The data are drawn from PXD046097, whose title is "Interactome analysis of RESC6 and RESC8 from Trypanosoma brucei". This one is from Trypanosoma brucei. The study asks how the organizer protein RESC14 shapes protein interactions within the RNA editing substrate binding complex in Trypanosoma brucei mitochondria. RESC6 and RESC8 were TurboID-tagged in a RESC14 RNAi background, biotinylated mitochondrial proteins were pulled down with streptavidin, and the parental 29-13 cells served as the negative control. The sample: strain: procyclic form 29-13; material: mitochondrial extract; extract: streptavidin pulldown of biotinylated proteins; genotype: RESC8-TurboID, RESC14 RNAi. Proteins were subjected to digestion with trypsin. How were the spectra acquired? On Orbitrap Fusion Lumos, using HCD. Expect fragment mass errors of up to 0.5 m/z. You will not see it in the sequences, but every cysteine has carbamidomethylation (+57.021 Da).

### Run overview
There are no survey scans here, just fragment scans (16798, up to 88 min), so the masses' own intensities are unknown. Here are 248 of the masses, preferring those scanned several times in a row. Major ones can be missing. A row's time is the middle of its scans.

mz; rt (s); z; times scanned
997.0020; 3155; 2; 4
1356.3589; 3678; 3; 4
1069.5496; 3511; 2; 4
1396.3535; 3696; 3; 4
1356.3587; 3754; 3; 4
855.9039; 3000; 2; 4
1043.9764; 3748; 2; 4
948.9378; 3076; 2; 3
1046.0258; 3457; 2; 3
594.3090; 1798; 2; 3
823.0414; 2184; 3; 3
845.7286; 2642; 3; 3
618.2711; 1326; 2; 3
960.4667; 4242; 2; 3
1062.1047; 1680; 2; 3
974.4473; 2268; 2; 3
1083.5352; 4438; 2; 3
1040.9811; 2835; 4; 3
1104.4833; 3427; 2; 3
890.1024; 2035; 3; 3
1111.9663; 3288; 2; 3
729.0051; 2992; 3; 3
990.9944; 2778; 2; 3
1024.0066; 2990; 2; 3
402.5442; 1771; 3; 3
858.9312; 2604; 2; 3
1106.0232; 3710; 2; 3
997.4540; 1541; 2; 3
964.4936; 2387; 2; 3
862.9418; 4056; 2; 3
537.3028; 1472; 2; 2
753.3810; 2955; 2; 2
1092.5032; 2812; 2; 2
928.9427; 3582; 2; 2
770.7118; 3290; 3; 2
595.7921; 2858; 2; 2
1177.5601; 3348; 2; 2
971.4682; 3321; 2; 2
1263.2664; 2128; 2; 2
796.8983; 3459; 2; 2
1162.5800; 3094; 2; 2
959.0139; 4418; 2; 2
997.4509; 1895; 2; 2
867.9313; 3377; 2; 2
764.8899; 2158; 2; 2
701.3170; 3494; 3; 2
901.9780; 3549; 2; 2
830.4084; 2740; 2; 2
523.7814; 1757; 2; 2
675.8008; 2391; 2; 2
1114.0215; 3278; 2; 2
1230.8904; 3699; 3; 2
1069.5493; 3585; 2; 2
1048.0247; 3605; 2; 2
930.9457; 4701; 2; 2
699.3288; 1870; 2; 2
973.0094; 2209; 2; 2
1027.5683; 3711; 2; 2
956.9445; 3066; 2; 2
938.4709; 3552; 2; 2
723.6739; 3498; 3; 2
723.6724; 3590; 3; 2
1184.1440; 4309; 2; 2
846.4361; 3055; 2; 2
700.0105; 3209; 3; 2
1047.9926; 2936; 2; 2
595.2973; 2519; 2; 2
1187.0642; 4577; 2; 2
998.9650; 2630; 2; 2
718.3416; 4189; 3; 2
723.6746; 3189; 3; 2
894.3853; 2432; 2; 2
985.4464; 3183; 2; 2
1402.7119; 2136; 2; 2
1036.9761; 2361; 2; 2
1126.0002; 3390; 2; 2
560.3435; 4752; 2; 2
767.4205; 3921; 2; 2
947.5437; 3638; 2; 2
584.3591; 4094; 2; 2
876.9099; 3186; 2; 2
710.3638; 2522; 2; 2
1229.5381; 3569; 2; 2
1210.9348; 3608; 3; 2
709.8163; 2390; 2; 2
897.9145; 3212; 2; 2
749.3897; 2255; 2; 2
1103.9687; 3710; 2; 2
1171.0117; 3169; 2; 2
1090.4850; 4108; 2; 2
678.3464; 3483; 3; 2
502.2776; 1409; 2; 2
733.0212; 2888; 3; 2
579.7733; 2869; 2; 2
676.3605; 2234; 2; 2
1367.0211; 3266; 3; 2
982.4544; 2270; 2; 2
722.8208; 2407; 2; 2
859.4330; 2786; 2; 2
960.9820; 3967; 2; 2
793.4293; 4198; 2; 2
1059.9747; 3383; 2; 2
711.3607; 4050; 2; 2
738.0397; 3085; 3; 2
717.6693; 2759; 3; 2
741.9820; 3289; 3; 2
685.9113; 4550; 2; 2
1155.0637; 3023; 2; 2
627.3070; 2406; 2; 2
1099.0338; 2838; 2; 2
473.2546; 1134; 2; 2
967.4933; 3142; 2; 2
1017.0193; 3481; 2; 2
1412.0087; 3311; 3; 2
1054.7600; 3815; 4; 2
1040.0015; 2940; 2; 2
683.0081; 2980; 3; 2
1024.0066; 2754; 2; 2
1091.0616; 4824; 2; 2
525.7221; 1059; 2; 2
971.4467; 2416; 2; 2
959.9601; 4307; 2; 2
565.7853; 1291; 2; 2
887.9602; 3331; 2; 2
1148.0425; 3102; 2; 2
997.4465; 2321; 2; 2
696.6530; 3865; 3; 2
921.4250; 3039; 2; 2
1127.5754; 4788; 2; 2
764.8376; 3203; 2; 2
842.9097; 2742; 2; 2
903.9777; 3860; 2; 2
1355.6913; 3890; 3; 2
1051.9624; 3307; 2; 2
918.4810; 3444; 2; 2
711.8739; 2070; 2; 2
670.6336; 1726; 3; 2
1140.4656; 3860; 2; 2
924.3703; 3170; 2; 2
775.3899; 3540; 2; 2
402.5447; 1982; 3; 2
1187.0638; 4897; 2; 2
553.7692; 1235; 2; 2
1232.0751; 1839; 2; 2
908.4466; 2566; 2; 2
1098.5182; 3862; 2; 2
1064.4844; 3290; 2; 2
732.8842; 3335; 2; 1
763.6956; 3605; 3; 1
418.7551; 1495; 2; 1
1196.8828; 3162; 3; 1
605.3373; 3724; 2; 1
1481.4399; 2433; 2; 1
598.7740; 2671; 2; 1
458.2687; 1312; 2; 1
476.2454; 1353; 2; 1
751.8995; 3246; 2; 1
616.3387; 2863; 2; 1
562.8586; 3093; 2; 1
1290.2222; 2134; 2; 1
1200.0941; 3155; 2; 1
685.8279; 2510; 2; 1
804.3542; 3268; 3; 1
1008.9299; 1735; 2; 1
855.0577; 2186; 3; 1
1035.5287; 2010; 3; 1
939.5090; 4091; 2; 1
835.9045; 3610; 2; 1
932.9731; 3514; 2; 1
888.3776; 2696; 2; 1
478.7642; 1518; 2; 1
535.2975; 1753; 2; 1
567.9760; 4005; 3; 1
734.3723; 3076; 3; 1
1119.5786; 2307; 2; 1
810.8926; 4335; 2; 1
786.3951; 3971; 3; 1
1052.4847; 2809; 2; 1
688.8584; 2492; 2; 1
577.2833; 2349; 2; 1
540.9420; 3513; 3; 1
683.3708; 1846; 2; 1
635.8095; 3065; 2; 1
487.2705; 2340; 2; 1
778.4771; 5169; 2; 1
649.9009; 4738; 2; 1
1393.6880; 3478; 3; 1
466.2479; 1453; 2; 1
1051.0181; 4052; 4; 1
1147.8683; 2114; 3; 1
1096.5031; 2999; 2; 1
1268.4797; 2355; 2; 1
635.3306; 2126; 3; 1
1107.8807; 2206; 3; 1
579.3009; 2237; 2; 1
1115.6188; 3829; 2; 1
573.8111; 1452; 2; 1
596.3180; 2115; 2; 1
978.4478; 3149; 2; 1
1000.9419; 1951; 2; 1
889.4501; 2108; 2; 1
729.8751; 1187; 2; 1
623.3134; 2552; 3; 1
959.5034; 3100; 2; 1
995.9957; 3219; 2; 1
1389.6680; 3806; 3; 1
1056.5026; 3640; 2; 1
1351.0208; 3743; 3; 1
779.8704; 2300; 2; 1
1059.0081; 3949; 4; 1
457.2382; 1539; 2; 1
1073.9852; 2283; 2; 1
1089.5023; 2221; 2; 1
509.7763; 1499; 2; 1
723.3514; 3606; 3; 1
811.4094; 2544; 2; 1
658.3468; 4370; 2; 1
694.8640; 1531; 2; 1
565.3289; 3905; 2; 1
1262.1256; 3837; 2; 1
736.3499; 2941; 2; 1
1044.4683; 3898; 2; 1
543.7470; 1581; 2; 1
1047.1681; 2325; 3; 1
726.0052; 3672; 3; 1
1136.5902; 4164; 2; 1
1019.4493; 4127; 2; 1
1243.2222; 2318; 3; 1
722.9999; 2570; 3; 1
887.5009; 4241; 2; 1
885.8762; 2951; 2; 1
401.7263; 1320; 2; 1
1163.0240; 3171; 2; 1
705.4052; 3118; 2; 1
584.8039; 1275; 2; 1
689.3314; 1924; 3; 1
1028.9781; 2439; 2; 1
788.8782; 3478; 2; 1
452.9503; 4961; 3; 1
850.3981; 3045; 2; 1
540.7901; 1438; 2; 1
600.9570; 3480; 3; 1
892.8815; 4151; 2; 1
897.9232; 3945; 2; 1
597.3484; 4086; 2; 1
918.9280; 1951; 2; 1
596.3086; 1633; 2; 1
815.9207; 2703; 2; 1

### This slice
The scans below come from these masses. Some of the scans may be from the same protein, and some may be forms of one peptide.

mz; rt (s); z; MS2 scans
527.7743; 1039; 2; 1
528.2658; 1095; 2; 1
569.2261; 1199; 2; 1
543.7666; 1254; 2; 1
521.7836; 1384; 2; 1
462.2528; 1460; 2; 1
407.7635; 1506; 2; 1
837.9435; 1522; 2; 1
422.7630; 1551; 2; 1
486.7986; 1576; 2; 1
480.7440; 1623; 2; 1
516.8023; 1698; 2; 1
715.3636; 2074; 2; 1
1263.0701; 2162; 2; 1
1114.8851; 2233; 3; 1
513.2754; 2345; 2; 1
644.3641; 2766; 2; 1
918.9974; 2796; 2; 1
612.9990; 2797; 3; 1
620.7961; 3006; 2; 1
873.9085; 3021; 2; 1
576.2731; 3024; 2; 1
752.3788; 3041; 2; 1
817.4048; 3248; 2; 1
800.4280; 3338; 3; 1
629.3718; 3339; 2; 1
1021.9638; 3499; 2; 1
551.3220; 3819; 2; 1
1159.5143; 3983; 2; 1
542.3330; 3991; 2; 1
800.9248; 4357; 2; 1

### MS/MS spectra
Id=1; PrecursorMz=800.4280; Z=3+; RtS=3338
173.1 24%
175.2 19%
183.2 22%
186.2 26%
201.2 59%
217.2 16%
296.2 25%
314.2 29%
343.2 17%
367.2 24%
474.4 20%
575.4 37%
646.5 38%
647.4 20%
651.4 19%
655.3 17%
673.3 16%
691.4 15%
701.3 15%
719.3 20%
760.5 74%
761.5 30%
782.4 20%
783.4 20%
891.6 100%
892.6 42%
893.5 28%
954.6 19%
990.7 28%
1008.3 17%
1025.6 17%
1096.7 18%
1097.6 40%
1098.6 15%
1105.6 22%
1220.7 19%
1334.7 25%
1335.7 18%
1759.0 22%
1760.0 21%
Marked peaks: 175.2 -> y(1)+ | 474.4 -> y(4)+ | 575.4 -> y(5)+ | 646.5 -> y(6)+ | 760.5 -> y(7)+ | 891.6 -> y(8)+ | 990.7 -> y(9)+ | 1105.6 -> y(10)+ | 1220.7 -> y(11)+ | 1334.7 -> y(12)+ | 1759.0 -> y(16)+ | 1008.3 -> y(19)++ | 201.2 -> b(2)+ | 314.2 -> b(3)+ | 183.2 -> b(2)-H2O+ | 296.2 -> b(3)-H2O+ | 367.2 -> b(4)-H2O+ | 954.6 -> b(19)-H2O++ | 173.1 -> a(2)+ | 647.4 -> y(6)+ M+1 | 761.5 -> y(7)+ M+1 | 892.6 -> y(8)+ M+1 | 1335.7 -> y(12)+ M+1 | 1760.0 -> y(16)+ M+1
Proposed sequence: EAIAAGKPITLNDDVMNATSLVR (0.99)
Source protein: Uncharacterized protein (Tb09.160.4750, Q38ET1)

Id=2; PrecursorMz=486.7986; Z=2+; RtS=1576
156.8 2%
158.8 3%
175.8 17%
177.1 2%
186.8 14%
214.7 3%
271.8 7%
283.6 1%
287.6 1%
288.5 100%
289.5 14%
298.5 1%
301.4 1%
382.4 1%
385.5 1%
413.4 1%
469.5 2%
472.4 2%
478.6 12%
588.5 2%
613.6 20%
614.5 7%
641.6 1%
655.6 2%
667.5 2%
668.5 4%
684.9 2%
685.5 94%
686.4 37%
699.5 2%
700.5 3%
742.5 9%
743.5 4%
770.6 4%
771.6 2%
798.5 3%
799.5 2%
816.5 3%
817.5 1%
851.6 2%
Marked peaks: 288.5 -> y(2)+ | 816.5 -> y(7)+ | 685.5 -> b(6)+ | 668.5 -> b(6)-NH3+ | 770.6 -> a(7)+ | 686.4 -> b(6)+ M+1 | 817.5 -> y(7)+ M+1
Proposed sequence: RDKTIAIR (0.50) or other (0.50)

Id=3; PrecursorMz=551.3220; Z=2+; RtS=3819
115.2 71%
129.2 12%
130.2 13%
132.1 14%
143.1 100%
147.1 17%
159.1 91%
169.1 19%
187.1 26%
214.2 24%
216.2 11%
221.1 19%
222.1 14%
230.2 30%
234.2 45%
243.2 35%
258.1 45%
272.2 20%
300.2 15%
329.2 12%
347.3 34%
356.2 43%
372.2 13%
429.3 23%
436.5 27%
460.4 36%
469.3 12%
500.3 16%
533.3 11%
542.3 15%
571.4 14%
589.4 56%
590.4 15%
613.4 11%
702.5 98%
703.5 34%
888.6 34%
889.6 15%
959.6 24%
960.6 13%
Marked peaks: 147.1 -> y(1)+ | 234.2 -> y(2)+ | 347.3 -> y(3)+ | 460.4 -> y(4)+ | 589.4 -> y(5)+ | 702.5 -> y(6)+ | 888.6 -> y(7)+ | 959.6 -> y(8)+ | 143.1 -> b(2)+ | 214.2 -> b(3)+ | 129.2 -> y(1)-H2O+ | 130.2 -> y(1)-NH3+ | 216.2 -> y(2)-H2O+ | 329.2 -> y(3)-H2O+ | 571.4 -> y(5)-H2O+ | 115.2 -> a(2)+ | 372.2 -> a(4)+ | 542.3 -> precursor-H2O++ | 159.1 -> imm. W | 590.4 -> y(5)+ M+1 | 703.5 -> y(6)+ M+1 | 889.6 -> y(7)+ M+1 | 960.6 -> y(8)+ M+1
Proposed sequence: AAAWIELLSK (0.99)
Source protein: Uncharacterized protein (Tb09.160.4750, Q38ET1)

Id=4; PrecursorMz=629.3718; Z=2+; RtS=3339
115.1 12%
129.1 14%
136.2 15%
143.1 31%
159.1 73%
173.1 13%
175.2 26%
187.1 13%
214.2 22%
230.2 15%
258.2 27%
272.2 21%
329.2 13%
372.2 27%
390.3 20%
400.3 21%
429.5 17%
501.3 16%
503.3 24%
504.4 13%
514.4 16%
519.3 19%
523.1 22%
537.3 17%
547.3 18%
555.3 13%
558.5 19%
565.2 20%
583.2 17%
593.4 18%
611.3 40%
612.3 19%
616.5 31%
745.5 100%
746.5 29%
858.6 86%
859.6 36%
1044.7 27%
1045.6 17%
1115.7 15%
Relative to scan 3, this peptide measures about 156.10 Da heavier. The peaks in common include that scan's b(2)+ and b(3)+. Shifted by that mass: that scan's y(2)+ to 390.3 (y(3)+ here), y(3)+ to 503.3 (y(4)+ here), y(4)+ to 616.5 (y(5)+ here), y(5)+ to 745.5 (y(6)+ here), y(6)+ to 858.6 (y(7)+ here).
Marked peaks: 175.2 -> y(1)+ | 390.3 -> y(3)+ | 503.3 -> y(4)+ | 616.5 -> y(5)+ | 745.5 -> y(6)+ | 858.6 -> y(7)+ | 1044.7 -> y(8)+ | 523.1 -> y(8)++ | 1115.7 -> y(9)+ | 558.5 -> y(9)++ | 143.1 -> b(2)+ | 214.2 -> b(3)+ | 400.3 -> b(4)+ | 115.1 -> a(2)+ | 372.2 -> a(4)+ | 159.1 -> imm. W | 746.5 -> y(6)+ M+1 | 859.6 -> y(7)+ M+1 | 1045.6 -> y(8)+ M+1
Proposed sequence: AAAWIELLSKR (0.99)
Source protein: Uncharacterized protein (Tb09.160.4750, Q38ET1)

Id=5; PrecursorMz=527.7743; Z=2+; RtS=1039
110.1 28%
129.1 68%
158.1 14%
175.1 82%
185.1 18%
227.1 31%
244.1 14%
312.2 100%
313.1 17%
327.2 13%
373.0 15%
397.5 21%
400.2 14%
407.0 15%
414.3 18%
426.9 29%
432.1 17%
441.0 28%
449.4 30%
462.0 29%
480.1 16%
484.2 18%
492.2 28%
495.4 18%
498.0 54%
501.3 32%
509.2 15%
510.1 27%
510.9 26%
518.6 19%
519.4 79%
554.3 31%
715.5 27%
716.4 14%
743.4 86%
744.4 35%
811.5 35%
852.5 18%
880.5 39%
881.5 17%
Marked peaks: 175.1 -> y(1)+ | 312.2 -> y(2)+ | 554.3 -> y(4)+ | 811.5 -> y(6)+ | 244.1 -> b(2)+ | 501.3 -> b(4)+ | 743.4 -> b(6)+ | 880.5 -> b(7)+ | 158.1 -> y(1)-NH3+ | 227.1 -> b(2)-NH3+ | 484.2 -> b(4)-NH3+ or y(7)++ | 518.6 -> precursor-H2O++ | 110.1 -> imm. H | 744.4 -> b(6)+ M+1 | 881.5 -> b(7)+ M+1
Proposed sequence: SRQELEHR (0.99)
Source protein: Uncharacterized protein (Tb10.70.3940, Q38BP8)

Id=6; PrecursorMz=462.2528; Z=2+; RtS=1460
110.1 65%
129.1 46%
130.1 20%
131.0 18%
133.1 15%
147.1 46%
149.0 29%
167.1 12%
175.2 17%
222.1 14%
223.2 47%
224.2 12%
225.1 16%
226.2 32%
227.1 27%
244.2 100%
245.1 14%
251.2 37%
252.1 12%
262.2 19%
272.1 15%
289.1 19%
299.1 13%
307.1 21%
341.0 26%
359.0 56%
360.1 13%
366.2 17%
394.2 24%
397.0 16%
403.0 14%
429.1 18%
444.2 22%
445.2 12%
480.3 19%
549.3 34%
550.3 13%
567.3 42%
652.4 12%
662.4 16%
Marked peaks: 147.1 -> y(1)+ | 244.2 -> y(2)+ | 444.2 -> y(4)+ | 251.2 -> b(2)+ | 366.2 -> b(3)+ | 480.3 -> b(4)+ | 567.3 -> b(5)+ | 129.1 -> y(1)-H2O+ | 226.2 -> y(2)-H2O+ | 549.3 -> b(5)-H2O+ | 662.4 -> b(6)-H2O+ | 223.2 -> a(2)+ | 550.3 -> b(5)-H2O+ M+1
Proposed sequence: HLDNSIPK (0.99)
Source protein: DNA-directed DNA polymerase (Tb11.02.0770, Q386I5)

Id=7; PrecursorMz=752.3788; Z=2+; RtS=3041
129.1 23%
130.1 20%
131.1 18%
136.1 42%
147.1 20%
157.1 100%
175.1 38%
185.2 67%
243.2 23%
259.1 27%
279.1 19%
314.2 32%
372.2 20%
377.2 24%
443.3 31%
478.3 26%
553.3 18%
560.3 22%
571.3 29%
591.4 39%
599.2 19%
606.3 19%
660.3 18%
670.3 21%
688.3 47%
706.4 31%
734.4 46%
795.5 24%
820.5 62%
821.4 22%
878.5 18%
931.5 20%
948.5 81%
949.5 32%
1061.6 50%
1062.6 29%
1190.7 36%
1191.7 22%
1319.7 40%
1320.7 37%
Marked peaks: 175.1 -> y(1)+ | 377.2 -> y(3)+ | 478.3 -> y(4)+ | 591.4 -> y(5)+ | 706.4 -> y(6)+ | 820.5 -> y(7)+ | 948.5 -> y(8)+ | 1061.6 -> y(9)+ | 1190.7 -> y(10)+ | 1319.7 -> y(11)+ | 660.3 -> y(11)++ | 185.2 -> b(2)+ | 314.2 -> b(3)+ | 443.3 -> b(4)+ | 931.5 -> y(8)-NH3+ | 157.1 -> a(2)+ | 821.4 -> y(7)+ M+1 | 949.5 -> y(8)+ M+1 | 1062.6 -> y(9)+ M+1 | 1191.7 -> y(10)+ M+1 | 1320.7 -> y(11)+ M+1
Proposed sequence: AIEELQNDLTAMR (0.99)
Source protein: Succinate dehydrogenase subunit (Tb06.4M18.1060, Q584Q7)

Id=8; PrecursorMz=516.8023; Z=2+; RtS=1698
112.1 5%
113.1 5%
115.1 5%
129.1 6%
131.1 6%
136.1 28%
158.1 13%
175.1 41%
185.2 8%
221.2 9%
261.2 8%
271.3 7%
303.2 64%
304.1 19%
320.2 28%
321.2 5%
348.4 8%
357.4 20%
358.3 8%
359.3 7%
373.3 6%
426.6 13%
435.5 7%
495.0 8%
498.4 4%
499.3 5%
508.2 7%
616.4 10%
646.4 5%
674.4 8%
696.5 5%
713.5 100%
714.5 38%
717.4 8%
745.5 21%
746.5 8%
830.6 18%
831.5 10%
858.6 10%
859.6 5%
Marked peaks: 175.1 -> y(1)+ | 745.5 -> b(6)+ | 858.6 -> b(7)+ | 158.1 -> y(1)-NH3+ | 271.3 -> y(2)-NH3+ | 129.1 -> a(1)+ | 717.4 -> a(6)+ | 830.6 -> a(7)+ | 616.4 -> y(5)+ or b(5)+ | 746.5 -> b(6)+ M+1
Proposed sequence: RFLAQELR (0.98)
Source protein: Zeta toxin domain-containing protein (Tb11.01.4500, Q382R5)

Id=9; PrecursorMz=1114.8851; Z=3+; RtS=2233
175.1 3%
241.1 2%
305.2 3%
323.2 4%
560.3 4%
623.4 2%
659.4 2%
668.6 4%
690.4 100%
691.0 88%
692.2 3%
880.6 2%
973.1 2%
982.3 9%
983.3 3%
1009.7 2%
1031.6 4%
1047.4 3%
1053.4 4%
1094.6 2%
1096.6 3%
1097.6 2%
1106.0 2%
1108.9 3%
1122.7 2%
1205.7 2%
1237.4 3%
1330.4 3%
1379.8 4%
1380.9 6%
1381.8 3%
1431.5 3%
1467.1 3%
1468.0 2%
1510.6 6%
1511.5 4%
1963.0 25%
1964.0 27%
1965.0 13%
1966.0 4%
Marked peaks: none
Proposed sequence: unidentified

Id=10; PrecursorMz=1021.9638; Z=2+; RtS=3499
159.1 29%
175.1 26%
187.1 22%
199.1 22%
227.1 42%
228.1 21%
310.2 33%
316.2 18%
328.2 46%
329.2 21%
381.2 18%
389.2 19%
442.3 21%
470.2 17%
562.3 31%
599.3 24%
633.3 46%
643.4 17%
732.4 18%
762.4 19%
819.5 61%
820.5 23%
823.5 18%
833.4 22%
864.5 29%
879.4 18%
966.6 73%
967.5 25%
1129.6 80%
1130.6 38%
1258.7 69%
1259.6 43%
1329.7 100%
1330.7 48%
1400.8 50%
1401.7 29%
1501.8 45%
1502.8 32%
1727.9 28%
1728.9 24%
Marked peaks: 175.1 -> y(1)+ | 562.3 -> y(4)+ | 633.3 -> y(5)+ | 732.4 -> y(6)+ | 819.5 -> y(7)+ | 966.6 -> y(8)+ | 1129.6 -> y(9)+ | 1258.7 -> y(10)+ | 1329.7 -> y(11)+ | 1400.8 -> y(12)+ | 1501.8 -> y(13)+ | 1727.9 -> y(15)+ | 864.5 -> y(15)++ | 187.1 -> b(2)+ | 316.2 -> b(3)+ | 643.4 -> b(6)+ | 159.1 -> a(2)+ | 820.5 -> y(7)+ M+1 | 967.5 -> y(8)+ M+1 | 1130.6 -> y(9)+ M+1 | 1259.6 -> y(10)+ M+1 | 1330.7 -> y(11)+ M+1 | 1401.7 -> y(12)+ M+1 | 1502.8 -> y(13)+ M+1 | 1728.9 -> y(15)+ M+1
Proposed sequence: DAEPETAAEYFSVANCIR (0.99)
Source protein: Mitochondrial intermediate peptidase, putative (Tb10.6k15.0490, Q389Z4)

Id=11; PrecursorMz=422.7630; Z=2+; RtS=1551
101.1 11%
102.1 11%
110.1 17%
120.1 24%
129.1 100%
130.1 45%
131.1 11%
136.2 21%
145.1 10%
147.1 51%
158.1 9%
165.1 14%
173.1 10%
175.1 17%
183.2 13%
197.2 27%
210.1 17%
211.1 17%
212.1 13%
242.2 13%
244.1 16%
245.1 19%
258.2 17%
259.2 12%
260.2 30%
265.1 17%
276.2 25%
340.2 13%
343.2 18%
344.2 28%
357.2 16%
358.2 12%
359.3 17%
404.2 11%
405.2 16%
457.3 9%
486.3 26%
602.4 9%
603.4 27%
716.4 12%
Marked peaks: 147.1 -> y(1)+ | 260.2 -> y(2)+ | 359.3 -> y(3)+ | 245.1 -> b(2)+ | 358.2 -> b(3)+ | 486.3 -> b(4)+ | 129.1 -> y(1)-H2O+ | 242.2 -> y(2)-H2O+ | 340.2 -> b(3)-H2O+ | 102.1 -> a(1)+
Proposed sequence: EDLKVLK (0.98)
Source protein: RNA-binding protein, putative (Tb11.02.3610, Q385I3)

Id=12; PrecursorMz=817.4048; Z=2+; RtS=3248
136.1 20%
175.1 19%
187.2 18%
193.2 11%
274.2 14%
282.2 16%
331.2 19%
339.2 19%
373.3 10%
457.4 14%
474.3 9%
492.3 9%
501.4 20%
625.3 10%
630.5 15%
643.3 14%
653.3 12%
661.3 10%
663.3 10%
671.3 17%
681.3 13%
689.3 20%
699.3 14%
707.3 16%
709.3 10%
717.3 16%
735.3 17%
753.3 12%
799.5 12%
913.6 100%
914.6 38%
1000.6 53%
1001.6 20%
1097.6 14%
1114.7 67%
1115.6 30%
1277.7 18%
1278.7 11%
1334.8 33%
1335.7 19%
Marked peaks: 175.1 -> y(1)+ | 274.2 -> y(2)+ | 373.3 -> y(3)+ | 501.4 -> y(4)+ | 630.5 -> y(5)+ | 913.6 -> y(7)+ | 457.4 -> y(7)++ | 1000.6 -> y(8)+ | 1114.7 -> y(9)+ | 1277.7 -> y(10)+ | 1334.8 -> y(11)+ | 753.3 -> y(13)++ | 187.2 -> b(2)+ | 799.5 -> y(6)-NH3+ | 1097.6 -> y(9)-NH3+ | 282.2 -> b(3)-H2O+ | 339.2 -> b(4)-H2O+ | 492.3 -> a(5)+ | 136.1 -> imm. Y | 914.6 -> y(7)+ M+1 | 1001.6 -> y(8)+ M+1 | 1115.6 -> y(9)+ M+1 | 1278.7 -> y(10)+ M+1 | 1335.7 -> y(11)+ M+1
Proposed sequence: EGLGYNSPWEQVVR (0.99)
Source protein: Uncharacterized protein (Tb10.70.3150, Q38BI7)

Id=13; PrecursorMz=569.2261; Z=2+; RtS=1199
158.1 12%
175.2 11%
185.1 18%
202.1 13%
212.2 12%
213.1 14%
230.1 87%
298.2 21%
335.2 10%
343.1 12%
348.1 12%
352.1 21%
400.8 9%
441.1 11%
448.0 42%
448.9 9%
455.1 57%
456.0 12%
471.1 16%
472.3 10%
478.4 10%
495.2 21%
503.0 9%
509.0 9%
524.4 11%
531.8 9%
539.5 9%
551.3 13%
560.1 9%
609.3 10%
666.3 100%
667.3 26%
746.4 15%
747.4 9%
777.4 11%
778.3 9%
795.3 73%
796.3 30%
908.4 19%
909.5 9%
Marked peaks: 175.2 -> y(1)+ | 335.2 -> y(2)+ | 495.2 -> y(3)+ | 609.3 -> y(4)+ | 666.3 -> y(5)+ | 795.3 -> y(6)+ | 908.4 -> y(7)+ | 230.1 -> b(2)+ | 343.1 -> b(3)+ | 158.1 -> y(1)-NH3+ | 212.2 -> b(2)-H2O+ | 213.1 -> b(2)-NH3+ | 202.1 -> a(2)+ | 455.1 -> y(7)++ or b(4)-NH3+ | 560.1 -> precursor-H2O++ | 667.3 -> y(5)+ M+1 | 796.3 -> y(6)+ M+1 | 909.5 -> y(7)+ M+1
Proposed sequence: DNLEGNCCR (0.99)
Source protein: Flagellum targeting protein kharon1 (Tb10.6k15.1500, Q38A80)

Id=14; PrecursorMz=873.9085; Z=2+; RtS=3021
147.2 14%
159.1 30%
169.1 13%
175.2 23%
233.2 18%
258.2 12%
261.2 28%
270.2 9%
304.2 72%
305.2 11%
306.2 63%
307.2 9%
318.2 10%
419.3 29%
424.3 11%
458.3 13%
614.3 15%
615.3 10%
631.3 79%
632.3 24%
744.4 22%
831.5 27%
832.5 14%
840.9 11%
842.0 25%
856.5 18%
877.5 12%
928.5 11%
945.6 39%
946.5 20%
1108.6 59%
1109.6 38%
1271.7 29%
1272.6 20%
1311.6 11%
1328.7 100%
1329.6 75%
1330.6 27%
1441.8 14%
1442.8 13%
Marked peaks: 175.2 -> y(1)+ | 304.2 -> y(2)+ | 631.3 -> y(5)+ | 744.4 -> y(6)+ | 831.5 -> y(7)+ | 945.6 -> y(8)+ | 1108.6 -> y(9)+ | 1271.7 -> y(10)+ | 1441.8 -> y(12)+ | 159.1 -> b(2)+ | 306.2 -> b(3)+ | 614.3 -> y(5)-NH3+ | 928.5 -> y(8)-NH3+ | 458.3 -> b(5)-H2O+ | 419.3 -> y(3)+ or b(4)+ | 1311.6 -> y(11)-NH3+ or b(12)-NH3+ | 1328.7 -> y(11)+ or b(12)+ | 632.3 -> y(5)+ M+1 | 832.5 -> y(7)+ M+1 | 946.5 -> y(8)+ M+1 | 1109.6 -> y(9)+ M+1 | 1272.6 -> y(10)+ M+1 | 1442.8 -> y(12)+ M+1
Proposed sequence: SAFIGYYNSLPDDER (0.99)
Source protein: DNA-directed DNA polymerase (Tb11.02.0770, Q386I5)

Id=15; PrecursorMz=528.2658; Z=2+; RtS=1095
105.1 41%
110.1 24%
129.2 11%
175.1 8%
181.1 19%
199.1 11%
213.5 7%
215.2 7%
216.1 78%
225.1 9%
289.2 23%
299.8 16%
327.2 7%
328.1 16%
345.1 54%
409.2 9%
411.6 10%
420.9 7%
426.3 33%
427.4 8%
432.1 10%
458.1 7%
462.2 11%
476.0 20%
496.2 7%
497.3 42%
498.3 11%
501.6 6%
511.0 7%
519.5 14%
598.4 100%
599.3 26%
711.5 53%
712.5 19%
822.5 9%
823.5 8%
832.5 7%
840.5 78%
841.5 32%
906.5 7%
Marked peaks: 175.1 -> y(1)+ | 289.2 -> y(3)+ | 426.3 -> y(4)+ | 497.3 -> y(5)+ | 598.4 -> y(6)+ | 299.8 -> y(6)++ | 711.5 -> y(7)+ | 840.5 -> y(8)+ | 420.9 -> y(8)++ | 216.1 -> b(2)+ | 345.1 -> b(3)+ | 215.2 -> y(2)-NH3+ | 409.2 -> y(4)-NH3+ | 822.5 -> y(8)-H2O+ | 476.0 -> y(9)-H2O++ | 199.1 -> b(2)-NH3+ | 327.2 -> b(3)-H2O+ | 328.1 -> b(3)-NH3+ | 519.5 -> precursor-H2O++ | 110.1 -> imm. H | 427.4 -> y(4)+ M+1 | 498.3 -> y(5)+ M+1 | 599.3 -> y(6)+ M+1 | 712.5 -> y(7)+ M+1 | 841.5 -> y(8)+ M+1
Proposed sequence: SQEITAHGGR (0.99)
Source protein: Flagellum targeting protein kharon1 (Tb10.6k15.1500, Q38A80)

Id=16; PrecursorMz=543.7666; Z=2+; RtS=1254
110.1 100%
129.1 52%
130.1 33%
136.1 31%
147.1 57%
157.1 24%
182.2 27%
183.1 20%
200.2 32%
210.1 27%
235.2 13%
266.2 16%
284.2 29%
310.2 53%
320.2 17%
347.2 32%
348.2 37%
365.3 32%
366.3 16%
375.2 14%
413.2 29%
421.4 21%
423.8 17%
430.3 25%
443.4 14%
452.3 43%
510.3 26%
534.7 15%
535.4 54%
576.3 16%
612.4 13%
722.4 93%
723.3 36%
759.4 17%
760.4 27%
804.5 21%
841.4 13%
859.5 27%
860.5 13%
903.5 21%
Marked peaks: 147.1 -> y(1)+ | 310.2 -> y(2)+ | 510.3 -> y(4)+ | 722.4 -> y(6)+ | 859.5 -> y(7)+ | 430.3 -> y(7)++ | 365.3 -> b(3)+ | 129.1 -> y(1)-H2O+ | 841.4 -> y(7)-H2O+ | 210.1 -> b(2)-H2O+ | 347.2 -> b(3)-H2O+ | 348.2 -> b(3)-NH3+ | 759.4 -> b(7)-H2O+ | 760.4 -> b(7)-NH3+ | 200.2 -> a(2)+ | 534.7 -> precursor-H2O++ | 110.1 -> imm. H | 136.1 -> imm. Y | 723.3 -> y(6)+ M+1 | 860.5 -> y(7)+ M+1
Proposed sequence: QVHPDAEYK (0.99)
Source protein: Mitochondrial intermediate peptidase, putative (Tb10.6k15.0490, Q389Z4)

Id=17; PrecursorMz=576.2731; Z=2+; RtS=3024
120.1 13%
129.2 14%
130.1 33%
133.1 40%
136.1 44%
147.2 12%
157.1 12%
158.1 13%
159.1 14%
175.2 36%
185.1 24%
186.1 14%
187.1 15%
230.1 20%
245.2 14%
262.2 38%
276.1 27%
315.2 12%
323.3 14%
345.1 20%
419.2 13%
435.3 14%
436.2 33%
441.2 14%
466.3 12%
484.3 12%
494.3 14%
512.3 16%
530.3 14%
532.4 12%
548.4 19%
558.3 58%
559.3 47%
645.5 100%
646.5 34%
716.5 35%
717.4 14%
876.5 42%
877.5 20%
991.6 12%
Marked peaks: 175.2 -> y(1)+ | 435.3 -> y(3)+ | 548.4 -> y(4)+ | 645.5 -> y(5)+ | 323.3 -> y(5)++ | 716.5 -> y(6)+ | 876.5 -> y(7)+ | 991.6 -> y(8)+ | 276.1 -> b(2)+ | 436.2 -> b(3)+ | 157.1 -> y(1)-H2O+ | 158.1 -> y(1)-NH3+ | 133.1 -> a(1)+ | 120.1 -> imm. F | 646.5 -> y(5)+ M+1 | 717.4 -> y(6)+ M+1 | 877.5 -> y(7)+ M+1
Proposed sequence: CDCAPLLFR (0.99)
Source protein: Uncharacterized protein (Tb10.70.3940, Q38BP8)

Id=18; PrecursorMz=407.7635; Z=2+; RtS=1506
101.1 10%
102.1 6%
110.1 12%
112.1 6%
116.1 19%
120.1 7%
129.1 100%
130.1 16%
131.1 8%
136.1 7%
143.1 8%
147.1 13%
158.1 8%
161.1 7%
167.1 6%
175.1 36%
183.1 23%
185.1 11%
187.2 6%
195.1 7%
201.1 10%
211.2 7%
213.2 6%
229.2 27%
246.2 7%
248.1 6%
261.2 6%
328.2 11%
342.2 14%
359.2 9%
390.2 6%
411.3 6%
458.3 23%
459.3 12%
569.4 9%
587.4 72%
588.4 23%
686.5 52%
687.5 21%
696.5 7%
Marked peaks: 175.1 -> y(1)+ | 246.2 -> y(2)+ | 359.2 -> y(3)+ | 458.3 -> y(4)+ | 587.4 -> y(5)+ | 686.5 -> y(6)+ | 569.4 -> b(5)+ | 158.1 -> y(1)-NH3+ | 229.2 -> y(2)-NH3+ | 342.2 -> y(3)-NH3+ | 211.2 -> b(2)-NH3+ | 101.1 -> a(1)+ | 588.4 -> y(5)+ M+1 | 687.5 -> y(6)+ M+1
Proposed sequence: KVEVLAR (0.99)
Source protein: 60S ribosomal protein L21E, putative (Tb11.0880, Q4FKD4)

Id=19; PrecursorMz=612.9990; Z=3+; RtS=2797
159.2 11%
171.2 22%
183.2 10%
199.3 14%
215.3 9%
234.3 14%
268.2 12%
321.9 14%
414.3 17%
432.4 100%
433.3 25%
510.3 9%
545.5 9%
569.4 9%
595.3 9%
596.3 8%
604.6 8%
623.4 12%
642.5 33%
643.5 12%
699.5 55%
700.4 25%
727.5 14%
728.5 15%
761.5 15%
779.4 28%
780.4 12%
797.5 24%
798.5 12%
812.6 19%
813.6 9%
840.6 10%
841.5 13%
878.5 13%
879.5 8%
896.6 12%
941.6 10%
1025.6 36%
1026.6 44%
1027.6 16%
Marked peaks: 234.3 -> y(2)+ | 432.4 -> y(4)+ | 545.5 -> y(5)+ | 642.5 -> y(6)+ | 321.9 -> y(6)++ | 699.5 -> y(7)+ | 812.6 -> y(8)+ | 941.6 -> y(9)+ | 171.2 -> b(2)+ | 623.4 -> b(6)+ | 797.5 -> b(8)+ | 896.6 -> b(9)+ | 1025.6 -> b(10)+ | 414.3 -> y(4)-H2O+ | 779.4 -> b(8)-H2O+ | 878.5 -> b(9)-H2O+ | 433.3 -> y(4)+ M+1 | 643.5 -> y(6)+ M+1 | 700.4 -> y(7)+ M+1 | 780.4 -> b(8)-H2O+ M+1 | 798.5 -> b(8)+ M+1 | 813.6 -> y(8)+ M+1 | 879.5 -> b(9)-H2O+ M+1
Proposed sequence: IGHSLDSSVELGPLPTSK (0.99)
Source protein: Aldehyde dehydrogenase domain-containing protein (Tb08.6H23.40, Q57U66)

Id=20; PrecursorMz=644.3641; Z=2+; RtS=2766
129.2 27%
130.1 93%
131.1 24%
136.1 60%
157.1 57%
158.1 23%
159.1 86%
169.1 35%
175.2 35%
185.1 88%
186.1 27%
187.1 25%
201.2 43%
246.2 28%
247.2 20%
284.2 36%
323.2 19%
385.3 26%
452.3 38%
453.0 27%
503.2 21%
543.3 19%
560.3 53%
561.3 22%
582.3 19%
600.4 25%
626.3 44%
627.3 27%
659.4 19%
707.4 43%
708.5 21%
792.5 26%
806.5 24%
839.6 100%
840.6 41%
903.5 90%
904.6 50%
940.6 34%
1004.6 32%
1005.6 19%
Marked peaks: 175.2 -> y(1)+ | 246.2 -> y(2)+ | 707.4 -> y(6)+ | 806.5 -> y(7)+ | 903.5 -> y(8)+ | 452.3 -> y(8)++ | 1004.6 -> y(9)+ | 185.1 -> b(2)+ | 284.2 -> b(3)+ | 385.3 -> b(4)+ | 543.3 -> y(10)-H2O++ | 157.1 -> a(2)+ | 708.5 -> y(6)+ M+1 | 904.6 -> y(8)+ M+1 | 1005.6 -> y(9)+ M+1
Proposed sequence: ALVTPVSLM[Oxidation]NAR (0.99)
Source protein: Uncharacterized protein (Tb09.160.4750, Q38ET1)

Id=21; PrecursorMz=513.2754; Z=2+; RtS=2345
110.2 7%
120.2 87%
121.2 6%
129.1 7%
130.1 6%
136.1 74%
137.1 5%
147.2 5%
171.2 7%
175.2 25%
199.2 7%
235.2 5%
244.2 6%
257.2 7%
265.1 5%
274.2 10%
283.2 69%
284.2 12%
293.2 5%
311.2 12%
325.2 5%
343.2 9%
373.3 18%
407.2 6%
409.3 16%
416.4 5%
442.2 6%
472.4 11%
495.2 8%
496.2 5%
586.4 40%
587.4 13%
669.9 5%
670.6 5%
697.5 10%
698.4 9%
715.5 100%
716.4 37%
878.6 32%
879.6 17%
Marked peaks: 175.2 -> y(1)+ | 274.2 -> y(2)+ | 373.3 -> y(3)+ | 472.4 -> y(4)+ | 586.4 -> y(5)+ | 715.5 -> y(6)+ | 878.6 -> y(7)+ | 311.2 -> b(2)+ | 257.2 -> y(2)-NH3+ | 697.5 -> y(6)-H2O+ | 293.2 -> b(2)-H2O+ | 283.2 -> a(2)+ | 136.1 -> imm. Y | 587.4 -> y(5)+ M+1 | 716.4 -> y(6)+ M+1 | 879.6 -> y(7)+ M+1
Proposed sequence: FYENVVVR (0.99)
Source protein: Uncharacterized protein (Tb09.160.4750, Q38ET1)

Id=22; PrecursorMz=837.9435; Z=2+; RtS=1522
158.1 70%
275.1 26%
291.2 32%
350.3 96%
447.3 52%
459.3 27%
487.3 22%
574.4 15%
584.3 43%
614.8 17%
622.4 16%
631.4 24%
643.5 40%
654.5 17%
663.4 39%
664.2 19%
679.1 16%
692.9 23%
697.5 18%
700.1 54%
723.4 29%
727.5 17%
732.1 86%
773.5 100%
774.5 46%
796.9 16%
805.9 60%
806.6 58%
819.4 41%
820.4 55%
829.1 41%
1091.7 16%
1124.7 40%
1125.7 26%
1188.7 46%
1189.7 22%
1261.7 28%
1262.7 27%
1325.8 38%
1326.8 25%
Marked peaks: 291.2 -> y(3)+ | 447.3 -> y(5)+ | 584.3 -> y(6)+ | 697.5 -> y(7)+ | 1188.7 -> y(12)+ | 1325.8 -> y(13)+ | 663.4 -> y(13)++ | 732.1 -> y(14)++ | 350.3 -> b(3)+ | 487.3 -> b(4)+ | 574.4 -> b(5)+ | 820.4 -> b(7)+ | 1091.7 -> b(10)+ | 614.8 -> b(11)++ | 643.5 -> b(12)++ | 692.9 -> b(13)++ | 654.5 -> y(13)-H2O++ | 727.5 -> b(14)-H2O++ | 459.3 -> a(4)+ | 829.1 -> precursor-H2O++ | 1189.7 -> y(12)+ M+1 | 1326.8 -> y(13)+ M+1
Proposed sequence: IVHHSVM[Oxidation]SALHGVSGK (0.99)
Source protein: Uncharacterized protein (Tb09.160.4750, Q38ET1)

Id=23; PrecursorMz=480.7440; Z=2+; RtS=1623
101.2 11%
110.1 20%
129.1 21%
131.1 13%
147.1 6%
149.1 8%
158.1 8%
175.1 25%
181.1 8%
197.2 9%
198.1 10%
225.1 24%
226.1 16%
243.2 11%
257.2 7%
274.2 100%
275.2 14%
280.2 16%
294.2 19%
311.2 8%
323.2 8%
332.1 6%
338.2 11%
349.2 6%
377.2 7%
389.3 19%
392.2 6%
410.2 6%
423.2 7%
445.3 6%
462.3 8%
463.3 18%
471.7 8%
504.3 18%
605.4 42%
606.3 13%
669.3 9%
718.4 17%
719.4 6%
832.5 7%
Marked peaks: 175.1 -> y(1)+ | 274.2 -> y(2)+ | 389.3 -> y(3)+ | 504.3 -> y(4)+ | 605.4 -> y(5)+ | 718.4 -> y(6)+ | 832.5 -> y(7)+ | 243.2 -> b(2)+ | 158.1 -> y(1)-NH3+ | 257.2 -> y(2)-NH3+ | 294.2 -> y(5)-H2O++ | 225.1 -> b(2)-H2O+ | 338.2 -> b(3)-H2O+ | 669.3 -> b(6)-H2O+ | 101.2 -> a(1)+ | 606.3 -> y(5)+ M+1 | 719.4 -> y(6)+ M+1
Proposed sequence: QNITDDVR (0.99)
Source protein: Mitochondrial intermediate peptidase, putative (Tb10.6k15.0490, Q389Z4)

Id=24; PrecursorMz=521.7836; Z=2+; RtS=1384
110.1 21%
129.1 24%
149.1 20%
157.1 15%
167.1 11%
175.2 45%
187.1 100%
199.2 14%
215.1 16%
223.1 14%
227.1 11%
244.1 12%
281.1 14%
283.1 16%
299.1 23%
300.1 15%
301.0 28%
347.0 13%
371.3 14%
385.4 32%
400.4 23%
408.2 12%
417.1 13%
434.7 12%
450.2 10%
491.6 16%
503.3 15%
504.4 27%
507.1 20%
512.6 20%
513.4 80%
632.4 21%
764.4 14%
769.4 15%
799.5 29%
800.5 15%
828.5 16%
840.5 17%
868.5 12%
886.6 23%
Marked peaks: 175.2 -> y(1)+ | 799.5 -> y(7)+ | 400.4 -> y(7)++ | 886.6 -> y(8)+ | 244.1 -> b(2)+ | 632.4 -> b(6)+ | 769.4 -> b(7)+ | 385.4 -> b(7)++ | 868.5 -> b(8)+ | 157.1 -> y(1)-H2O+ | 227.1 -> b(2)-NH3+ | 129.1 -> a(1)+ | 840.5 -> a(8)+ | 110.1 -> imm. H | 800.5 -> y(7)+ M+1
Proposed sequence: RSPGSFHVR (0.99)
Source protein: Uncharacterized protein (Tb09.211.3630, Q38DE6)

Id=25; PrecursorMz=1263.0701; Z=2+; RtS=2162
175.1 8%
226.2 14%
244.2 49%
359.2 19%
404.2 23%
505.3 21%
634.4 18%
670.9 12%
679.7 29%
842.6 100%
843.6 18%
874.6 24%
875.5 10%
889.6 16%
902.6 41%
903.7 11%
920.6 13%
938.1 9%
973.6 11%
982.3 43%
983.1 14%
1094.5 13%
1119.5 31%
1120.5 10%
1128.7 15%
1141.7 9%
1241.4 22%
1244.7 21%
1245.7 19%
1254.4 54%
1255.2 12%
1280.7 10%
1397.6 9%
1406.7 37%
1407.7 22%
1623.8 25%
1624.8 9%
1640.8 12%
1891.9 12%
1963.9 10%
Marked peaks: 244.2 -> y(2)+ | 404.2 -> y(3)+ | 505.3 -> y(4)+ | 634.4 -> y(5)+ | 1119.5 -> y(10)+ | 1397.6 -> y(12)+ | 1623.8 -> y(14)+ | 359.2 -> b(3)+ | 902.6 -> b(8)+ | 1128.7 -> b(10)+ | 1406.7 -> b(12)+ | 1891.9 -> b(17)+ | 1141.7 -> b(20)++ | 226.2 -> y(2)-H2O+ | 175.1 -> a(2)+ | 874.6 -> a(8)+ | 1254.4 -> precursor-H2O++ | 903.7 -> b(8)+ M+1 | 1120.5 -> y(10)+ M+1 | 1407.7 -> b(12)+ M+1 | 1624.8 -> y(14)+ M+1
Proposed sequence: TTRPPYSVPEYDGNNAEETCPK (0.90)
Source protein: Flagellum targeting protein kharon1 (Tb10.6k15.1500, Q38A80)

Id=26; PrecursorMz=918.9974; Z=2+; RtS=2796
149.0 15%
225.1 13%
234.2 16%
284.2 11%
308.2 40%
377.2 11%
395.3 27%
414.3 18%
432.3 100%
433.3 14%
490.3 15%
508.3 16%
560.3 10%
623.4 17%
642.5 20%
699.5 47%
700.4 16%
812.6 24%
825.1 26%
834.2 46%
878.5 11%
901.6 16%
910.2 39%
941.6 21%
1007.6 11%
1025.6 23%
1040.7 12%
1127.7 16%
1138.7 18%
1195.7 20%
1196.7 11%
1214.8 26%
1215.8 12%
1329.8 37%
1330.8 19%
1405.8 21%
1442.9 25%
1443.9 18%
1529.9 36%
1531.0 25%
Same neutral mass as scan 19, at another charge and at about the same time. The peaks in common include scan 19's b(6)+, b(10)+, y(2)+, y(4)+, y(6)+, y(7)+, y(8)+ and y(9)+.
Marked peaks: 234.2 -> y(2)+ | 432.3 -> y(4)+ | 642.5 -> y(6)+ | 699.5 -> y(7)+ | 812.6 -> y(8)+ | 941.6 -> y(9)+ | 1040.7 -> y(10)+ | 1127.7 -> y(11)+ | 1214.8 -> y(12)+ | 1329.8 -> y(13)+ | 1442.9 -> y(14)+ | 1529.9 -> y(15)+ | 834.2 -> y(16)++ | 308.2 -> b(3)+ | 395.3 -> b(4)+ | 508.3 -> b(5)+ | 623.4 -> b(6)+ | 1025.6 -> b(10)+ | 1138.7 -> b(11)+ | 1195.7 -> b(12)+ | 1405.8 -> b(14)+ | 414.3 -> y(4)-H2O+ | 825.1 -> y(16)-H2O++ | 377.2 -> b(4)-H2O+ | 490.3 -> b(5)-H2O+ | 878.5 -> b(9)-H2O+ | 1007.6 -> b(10)-H2O+ | 910.2 -> precursor-H2O++ | 433.3 -> y(4)+ M+1 | 700.4 -> y(7)+ M+1 | 1215.8 -> y(12)+ M+1 | 1330.8 -> y(13)+ M+1 | 1443.9 -> y(14)+ M+1 | 1531.0 -> y(15)+ M+1
Proposed sequence: IGHSLDSSVELGPLPTSK (0.99)
Source protein: Aldehyde dehydrogenase domain-containing protein (Tb08.6H23.40, Q57U66)

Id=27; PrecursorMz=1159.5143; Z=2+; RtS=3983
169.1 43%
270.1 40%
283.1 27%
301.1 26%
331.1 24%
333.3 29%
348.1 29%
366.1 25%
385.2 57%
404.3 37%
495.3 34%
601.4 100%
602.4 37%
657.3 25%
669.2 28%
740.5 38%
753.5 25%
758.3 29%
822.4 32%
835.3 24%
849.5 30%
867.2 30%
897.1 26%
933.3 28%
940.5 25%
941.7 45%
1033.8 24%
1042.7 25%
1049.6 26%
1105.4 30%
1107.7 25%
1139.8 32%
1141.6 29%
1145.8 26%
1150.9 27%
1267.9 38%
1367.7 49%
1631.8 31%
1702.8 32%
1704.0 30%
Marked peaks: 601.4 -> y(5)+ | 1107.7 -> y(9)+ | 1367.7 -> y(11)+ | 1631.8 -> y(13)+ | 1702.8 -> y(14)+ | 1042.7 -> y(18)-H2O++ | 385.2 -> b(4)-NH3+ | 669.2 -> b(7)-H2O+ | 933.3 -> b(9)-H2O+ | 602.4 -> y(5)+ M+1 | 1704.0 -> y(14)+ M+1
Proposed sequence: DTGQDVATYMEEVYDPELSR (0.90)
Source protein: Uncharacterized protein (Tb05.27M3.150, Q57Z79)

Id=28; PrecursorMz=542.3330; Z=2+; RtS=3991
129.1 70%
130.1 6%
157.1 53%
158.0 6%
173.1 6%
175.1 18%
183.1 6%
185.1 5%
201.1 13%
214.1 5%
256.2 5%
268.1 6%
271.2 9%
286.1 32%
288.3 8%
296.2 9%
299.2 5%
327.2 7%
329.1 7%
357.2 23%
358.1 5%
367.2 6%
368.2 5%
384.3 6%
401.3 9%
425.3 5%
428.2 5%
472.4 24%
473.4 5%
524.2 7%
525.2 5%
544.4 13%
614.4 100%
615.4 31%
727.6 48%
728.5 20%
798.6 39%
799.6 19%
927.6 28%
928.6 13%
Marked peaks: 175.1 -> y(1)+ | 288.3 -> y(2)+ | 401.3 -> y(3)+ | 472.4 -> y(4)+ | 614.4 -> y(6)+ | 727.6 -> y(7)+ | 798.6 -> y(8)+ | 927.6 -> y(9)+ | 157.1 -> b(2)+ | 286.1 -> b(3)+ | 357.2 -> b(4)+ | 271.2 -> y(2)-NH3+ | 384.3 -> y(3)-NH3+ | 268.1 -> b(3)-H2O+ | 129.1 -> a(2)+ | 329.1 -> a(4)+ | 358.1 -> b(4)+ M+1 | 473.4 -> y(4)+ M+1 | 615.4 -> y(6)+ M+1 | 728.5 -> y(7)+ M+1 | 799.6 -> y(8)+ M+1 | 928.6 -> y(9)+ M+1
Proposed sequence: GVEAIAAALLR (0.99)
Source protein: Aldehyde dehydrogenase domain-containing protein (Tb08.6H23.40, Q57U66)

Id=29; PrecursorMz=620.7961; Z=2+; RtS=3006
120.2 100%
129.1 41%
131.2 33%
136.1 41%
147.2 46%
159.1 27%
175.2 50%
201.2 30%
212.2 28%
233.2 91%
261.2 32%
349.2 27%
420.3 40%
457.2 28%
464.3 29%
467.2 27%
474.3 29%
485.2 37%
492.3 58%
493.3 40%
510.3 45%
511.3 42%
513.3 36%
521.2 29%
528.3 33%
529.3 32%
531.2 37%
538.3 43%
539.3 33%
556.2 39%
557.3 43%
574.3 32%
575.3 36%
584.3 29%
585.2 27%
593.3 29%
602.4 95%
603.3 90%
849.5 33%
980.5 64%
Marked peaks: 147.2 -> y(1)+ | 492.3 -> y(4)+ | 849.5 -> y(7)+ | 980.5 -> y(8)+ | 261.2 -> b(2)+ | 129.1 -> y(1)-H2O+ | 474.3 -> y(4)-H2O+ | 233.2 -> a(2)+
Proposed sequence: FLMDELSEEK (0.90)
Source protein: Small ribosomal subunit protein mS29 (Tb06.3A7.780, Q585C2)

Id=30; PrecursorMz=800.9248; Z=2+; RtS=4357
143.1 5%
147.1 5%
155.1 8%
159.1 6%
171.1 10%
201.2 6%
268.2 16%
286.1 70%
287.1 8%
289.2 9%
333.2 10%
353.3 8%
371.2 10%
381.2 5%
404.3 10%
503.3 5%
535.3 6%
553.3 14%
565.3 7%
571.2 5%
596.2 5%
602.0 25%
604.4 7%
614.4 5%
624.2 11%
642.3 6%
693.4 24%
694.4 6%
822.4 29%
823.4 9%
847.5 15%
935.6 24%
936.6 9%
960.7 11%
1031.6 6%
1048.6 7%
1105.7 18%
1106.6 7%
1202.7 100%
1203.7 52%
Marked peaks: 289.2 -> y(2)+ | 565.3 -> y(4)+ | 693.4 -> y(6)+ | 822.4 -> y(7)+ | 935.6 -> y(8)+ | 1048.6 -> y(9)+ | 1105.7 -> y(10)+ | 1202.7 -> y(11)+ | 602.0 -> y(11)++ | 171.1 -> b(2)+ | 286.1 -> b(3)+ | 553.3 -> b(6)+ | 1031.6 -> y(9)-NH3+ | 268.2 -> b(3)-H2O+ | 381.2 -> b(4)-H2O+ | 535.3 -> b(6)-H2O+ | 143.1 -> a(2)+ | 371.2 -> a(4)+ | 694.4 -> y(6)+ M+1 | 823.4 -> y(7)+ M+1 | 936.6 -> y(8)+ M+1 | 1106.6 -> y(10)+ M+1 | 1203.7 -> y(11)+ M+1
Proposed sequence: VADLPGLIEGAFENR (0.99)
Source protein: GTP-binding protein, putative (Tb10.6k15.3230, Q38AM0)

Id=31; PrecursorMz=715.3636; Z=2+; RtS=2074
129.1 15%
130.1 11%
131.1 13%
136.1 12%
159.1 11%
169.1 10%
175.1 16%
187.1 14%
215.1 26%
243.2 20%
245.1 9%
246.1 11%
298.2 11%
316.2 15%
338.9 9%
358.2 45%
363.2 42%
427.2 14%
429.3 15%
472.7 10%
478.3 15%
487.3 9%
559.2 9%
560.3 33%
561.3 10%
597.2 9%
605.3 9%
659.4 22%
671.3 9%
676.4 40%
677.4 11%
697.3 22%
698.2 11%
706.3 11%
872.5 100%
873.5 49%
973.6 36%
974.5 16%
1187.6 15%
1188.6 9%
Marked peaks: 175.1 -> y(1)+ | 363.2 -> y(3)+ | 478.3 -> y(4)+ | 676.4 -> y(6)+ | 338.9 -> y(6)++ | 872.5 -> y(8)+ | 973.6 -> y(9)+ | 487.3 -> y(9)++ | 1187.6 -> y(11)+ | 243.2 -> b(2)+ | 358.2 -> b(3)+ | 215.1 -> a(2)+ | 429.3 -> a(4)+ | 706.3 -> precursor-H2O++ | 677.4 -> y(6)+ M+1 | 873.5 -> y(8)+ M+1 | 974.5 -> y(9)+ M+1 | 1188.6 -> y(11)+ M+1
Proposed sequence: IEDVTPVPTDSTR (0.99)
Source protein: Small ribosomal subunit protein uS11 (RPS14, P19800)

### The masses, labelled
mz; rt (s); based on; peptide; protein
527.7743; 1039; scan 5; SRQELEHR; Uncharacterized protein (Q38BP8)
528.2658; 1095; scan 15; SQEITAHGGR; Flagellum targeting protein kharon1 (Q38A80)
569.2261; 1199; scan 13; DNLEGNCCR; Flagellum targeting protein kharon1 (Q38A80)
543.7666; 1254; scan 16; QVHPDAEYK; Mitochondrial intermediate peptidase, putative (Q389Z4)
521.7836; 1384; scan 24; RSPGSFHVR; Uncharacterized protein (Q38DE6)
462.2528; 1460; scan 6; HLDNSIPK; DNA-directed DNA polymerase (Q386I5)
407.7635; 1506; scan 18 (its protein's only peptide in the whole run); KVEVLAR; 60S ribosomal protein L21E, putative (Q4FKD4) (rests on one peptide)
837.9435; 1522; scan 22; IVHHSVM[Oxidation]SALHGVSGK; Uncharacterized protein (Q38ET1)
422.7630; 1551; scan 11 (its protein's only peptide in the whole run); EDLKVLK; RNA-binding protein, putative (Q385I3) (rests on one peptide)
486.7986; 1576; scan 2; RDKTIAIR (uncertain); -
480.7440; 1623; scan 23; QNITDDVR; Mitochondrial intermediate peptidase, putative (Q389Z4)
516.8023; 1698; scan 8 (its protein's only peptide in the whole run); RFLAQELR; Zeta toxin domain-containing protein (Q382R5) (rests on one peptide)
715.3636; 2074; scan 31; IEDVTPVPTDSTR; RPS14
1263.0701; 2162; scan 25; TTRPPYSVPEYDGNNAEETCPK; Flagellum targeting protein kharon1 (Q38A80)
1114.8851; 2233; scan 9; unassigned; -
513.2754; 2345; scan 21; FYENVVVR; Uncharacterized protein (Q38ET1)
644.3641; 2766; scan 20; ALVTPVSLM[Oxidation]NAR; Uncharacterized protein (Q38ET1)
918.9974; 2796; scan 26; IGHSLDSSVELGPLPTSK; Tb08.6H23.40
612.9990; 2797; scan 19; IGHSLDSSVELGPLPTSK; Tb08.6H23.40
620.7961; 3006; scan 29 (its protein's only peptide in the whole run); FLMDELSEEK; Tb06.3A7.780 (rests on one peptide)
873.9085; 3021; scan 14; SAFIGYYNSLPDDER; DNA-directed DNA polymerase (Q386I5)
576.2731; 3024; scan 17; CDCAPLLFR; Uncharacterized protein (Q38BP8)
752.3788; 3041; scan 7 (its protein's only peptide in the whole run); AIEELQNDLTAMR; Succinate dehydrogenase subunit (Q584Q7) (rests on one peptide)
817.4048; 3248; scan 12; EGLGYNSPWEQVVR; Uncharacterized protein (Q38BI7)
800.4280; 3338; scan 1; EAIAAGKPITLNDDVMNATSLVR; Uncharacterized protein (Q38ET1)
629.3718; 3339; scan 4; AAAWIELLSKR; Uncharacterized protein (Q38ET1)
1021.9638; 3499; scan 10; DAEPETAAEYFSVANCIR; Mitochondrial intermediate peptidase, putative (Q389Z4)
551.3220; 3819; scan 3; AAAWIELLSK; Uncharacterized protein (Q38ET1)
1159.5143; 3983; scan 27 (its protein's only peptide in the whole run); DTGQDVATYMEEVYDPELSR; Tb05.27M3.150 (rests on one peptide)
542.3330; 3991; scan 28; GVEAIAAALLR; Tb08.6H23.40
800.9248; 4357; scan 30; VADLPGLIEGAFENR; GTP-binding protein, putative (Q38AM0)

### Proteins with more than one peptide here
- Scans 1, 3, 4, 20, 21 and 22: 6 peptides of Uncharacterized protein (Tb09.160.4750, Q38ET1). These scans cover residues 101-112, 298-305, 360-382, 479-489 and 610-625 of its 666 residues.
- Scans 5 and 17: 2 peptides of Uncharacterized protein (Tb10.70.3940, Q38BP8). These scans cover residues 516-523 and 753-761 of its 1802 residues.
- Scans 6 and 14: 2 peptides of DNA-directed DNA polymerase (Tb11.02.0770, Q386I5). These scans cover residues 765-772 and 1163-1177 of its 1629 residues.
- Scans 10, 16 and 23: 3 peptides of Mitochondrial intermediate peptidase, putative (Tb10.6k15.0490, Q389Z4). These scans cover residues 115-123, 287-294 and 304-321 of its 675 residues.
- Scans 13, 15 and 25: 3 peptides of Flagellum targeting protein kharon1 (Tb10.6k15.1500, Q38A80). These scans cover residues 138-146, 167-188 and 387-396 of its 411 residues.
- Scans 19, 26 and 28: 2 peptides of Aldehyde dehydrogenase domain-containing protein (Tb08.6H23.40, Q57U66). These scans cover residues 208-218 and 433-450 of its 559 residues.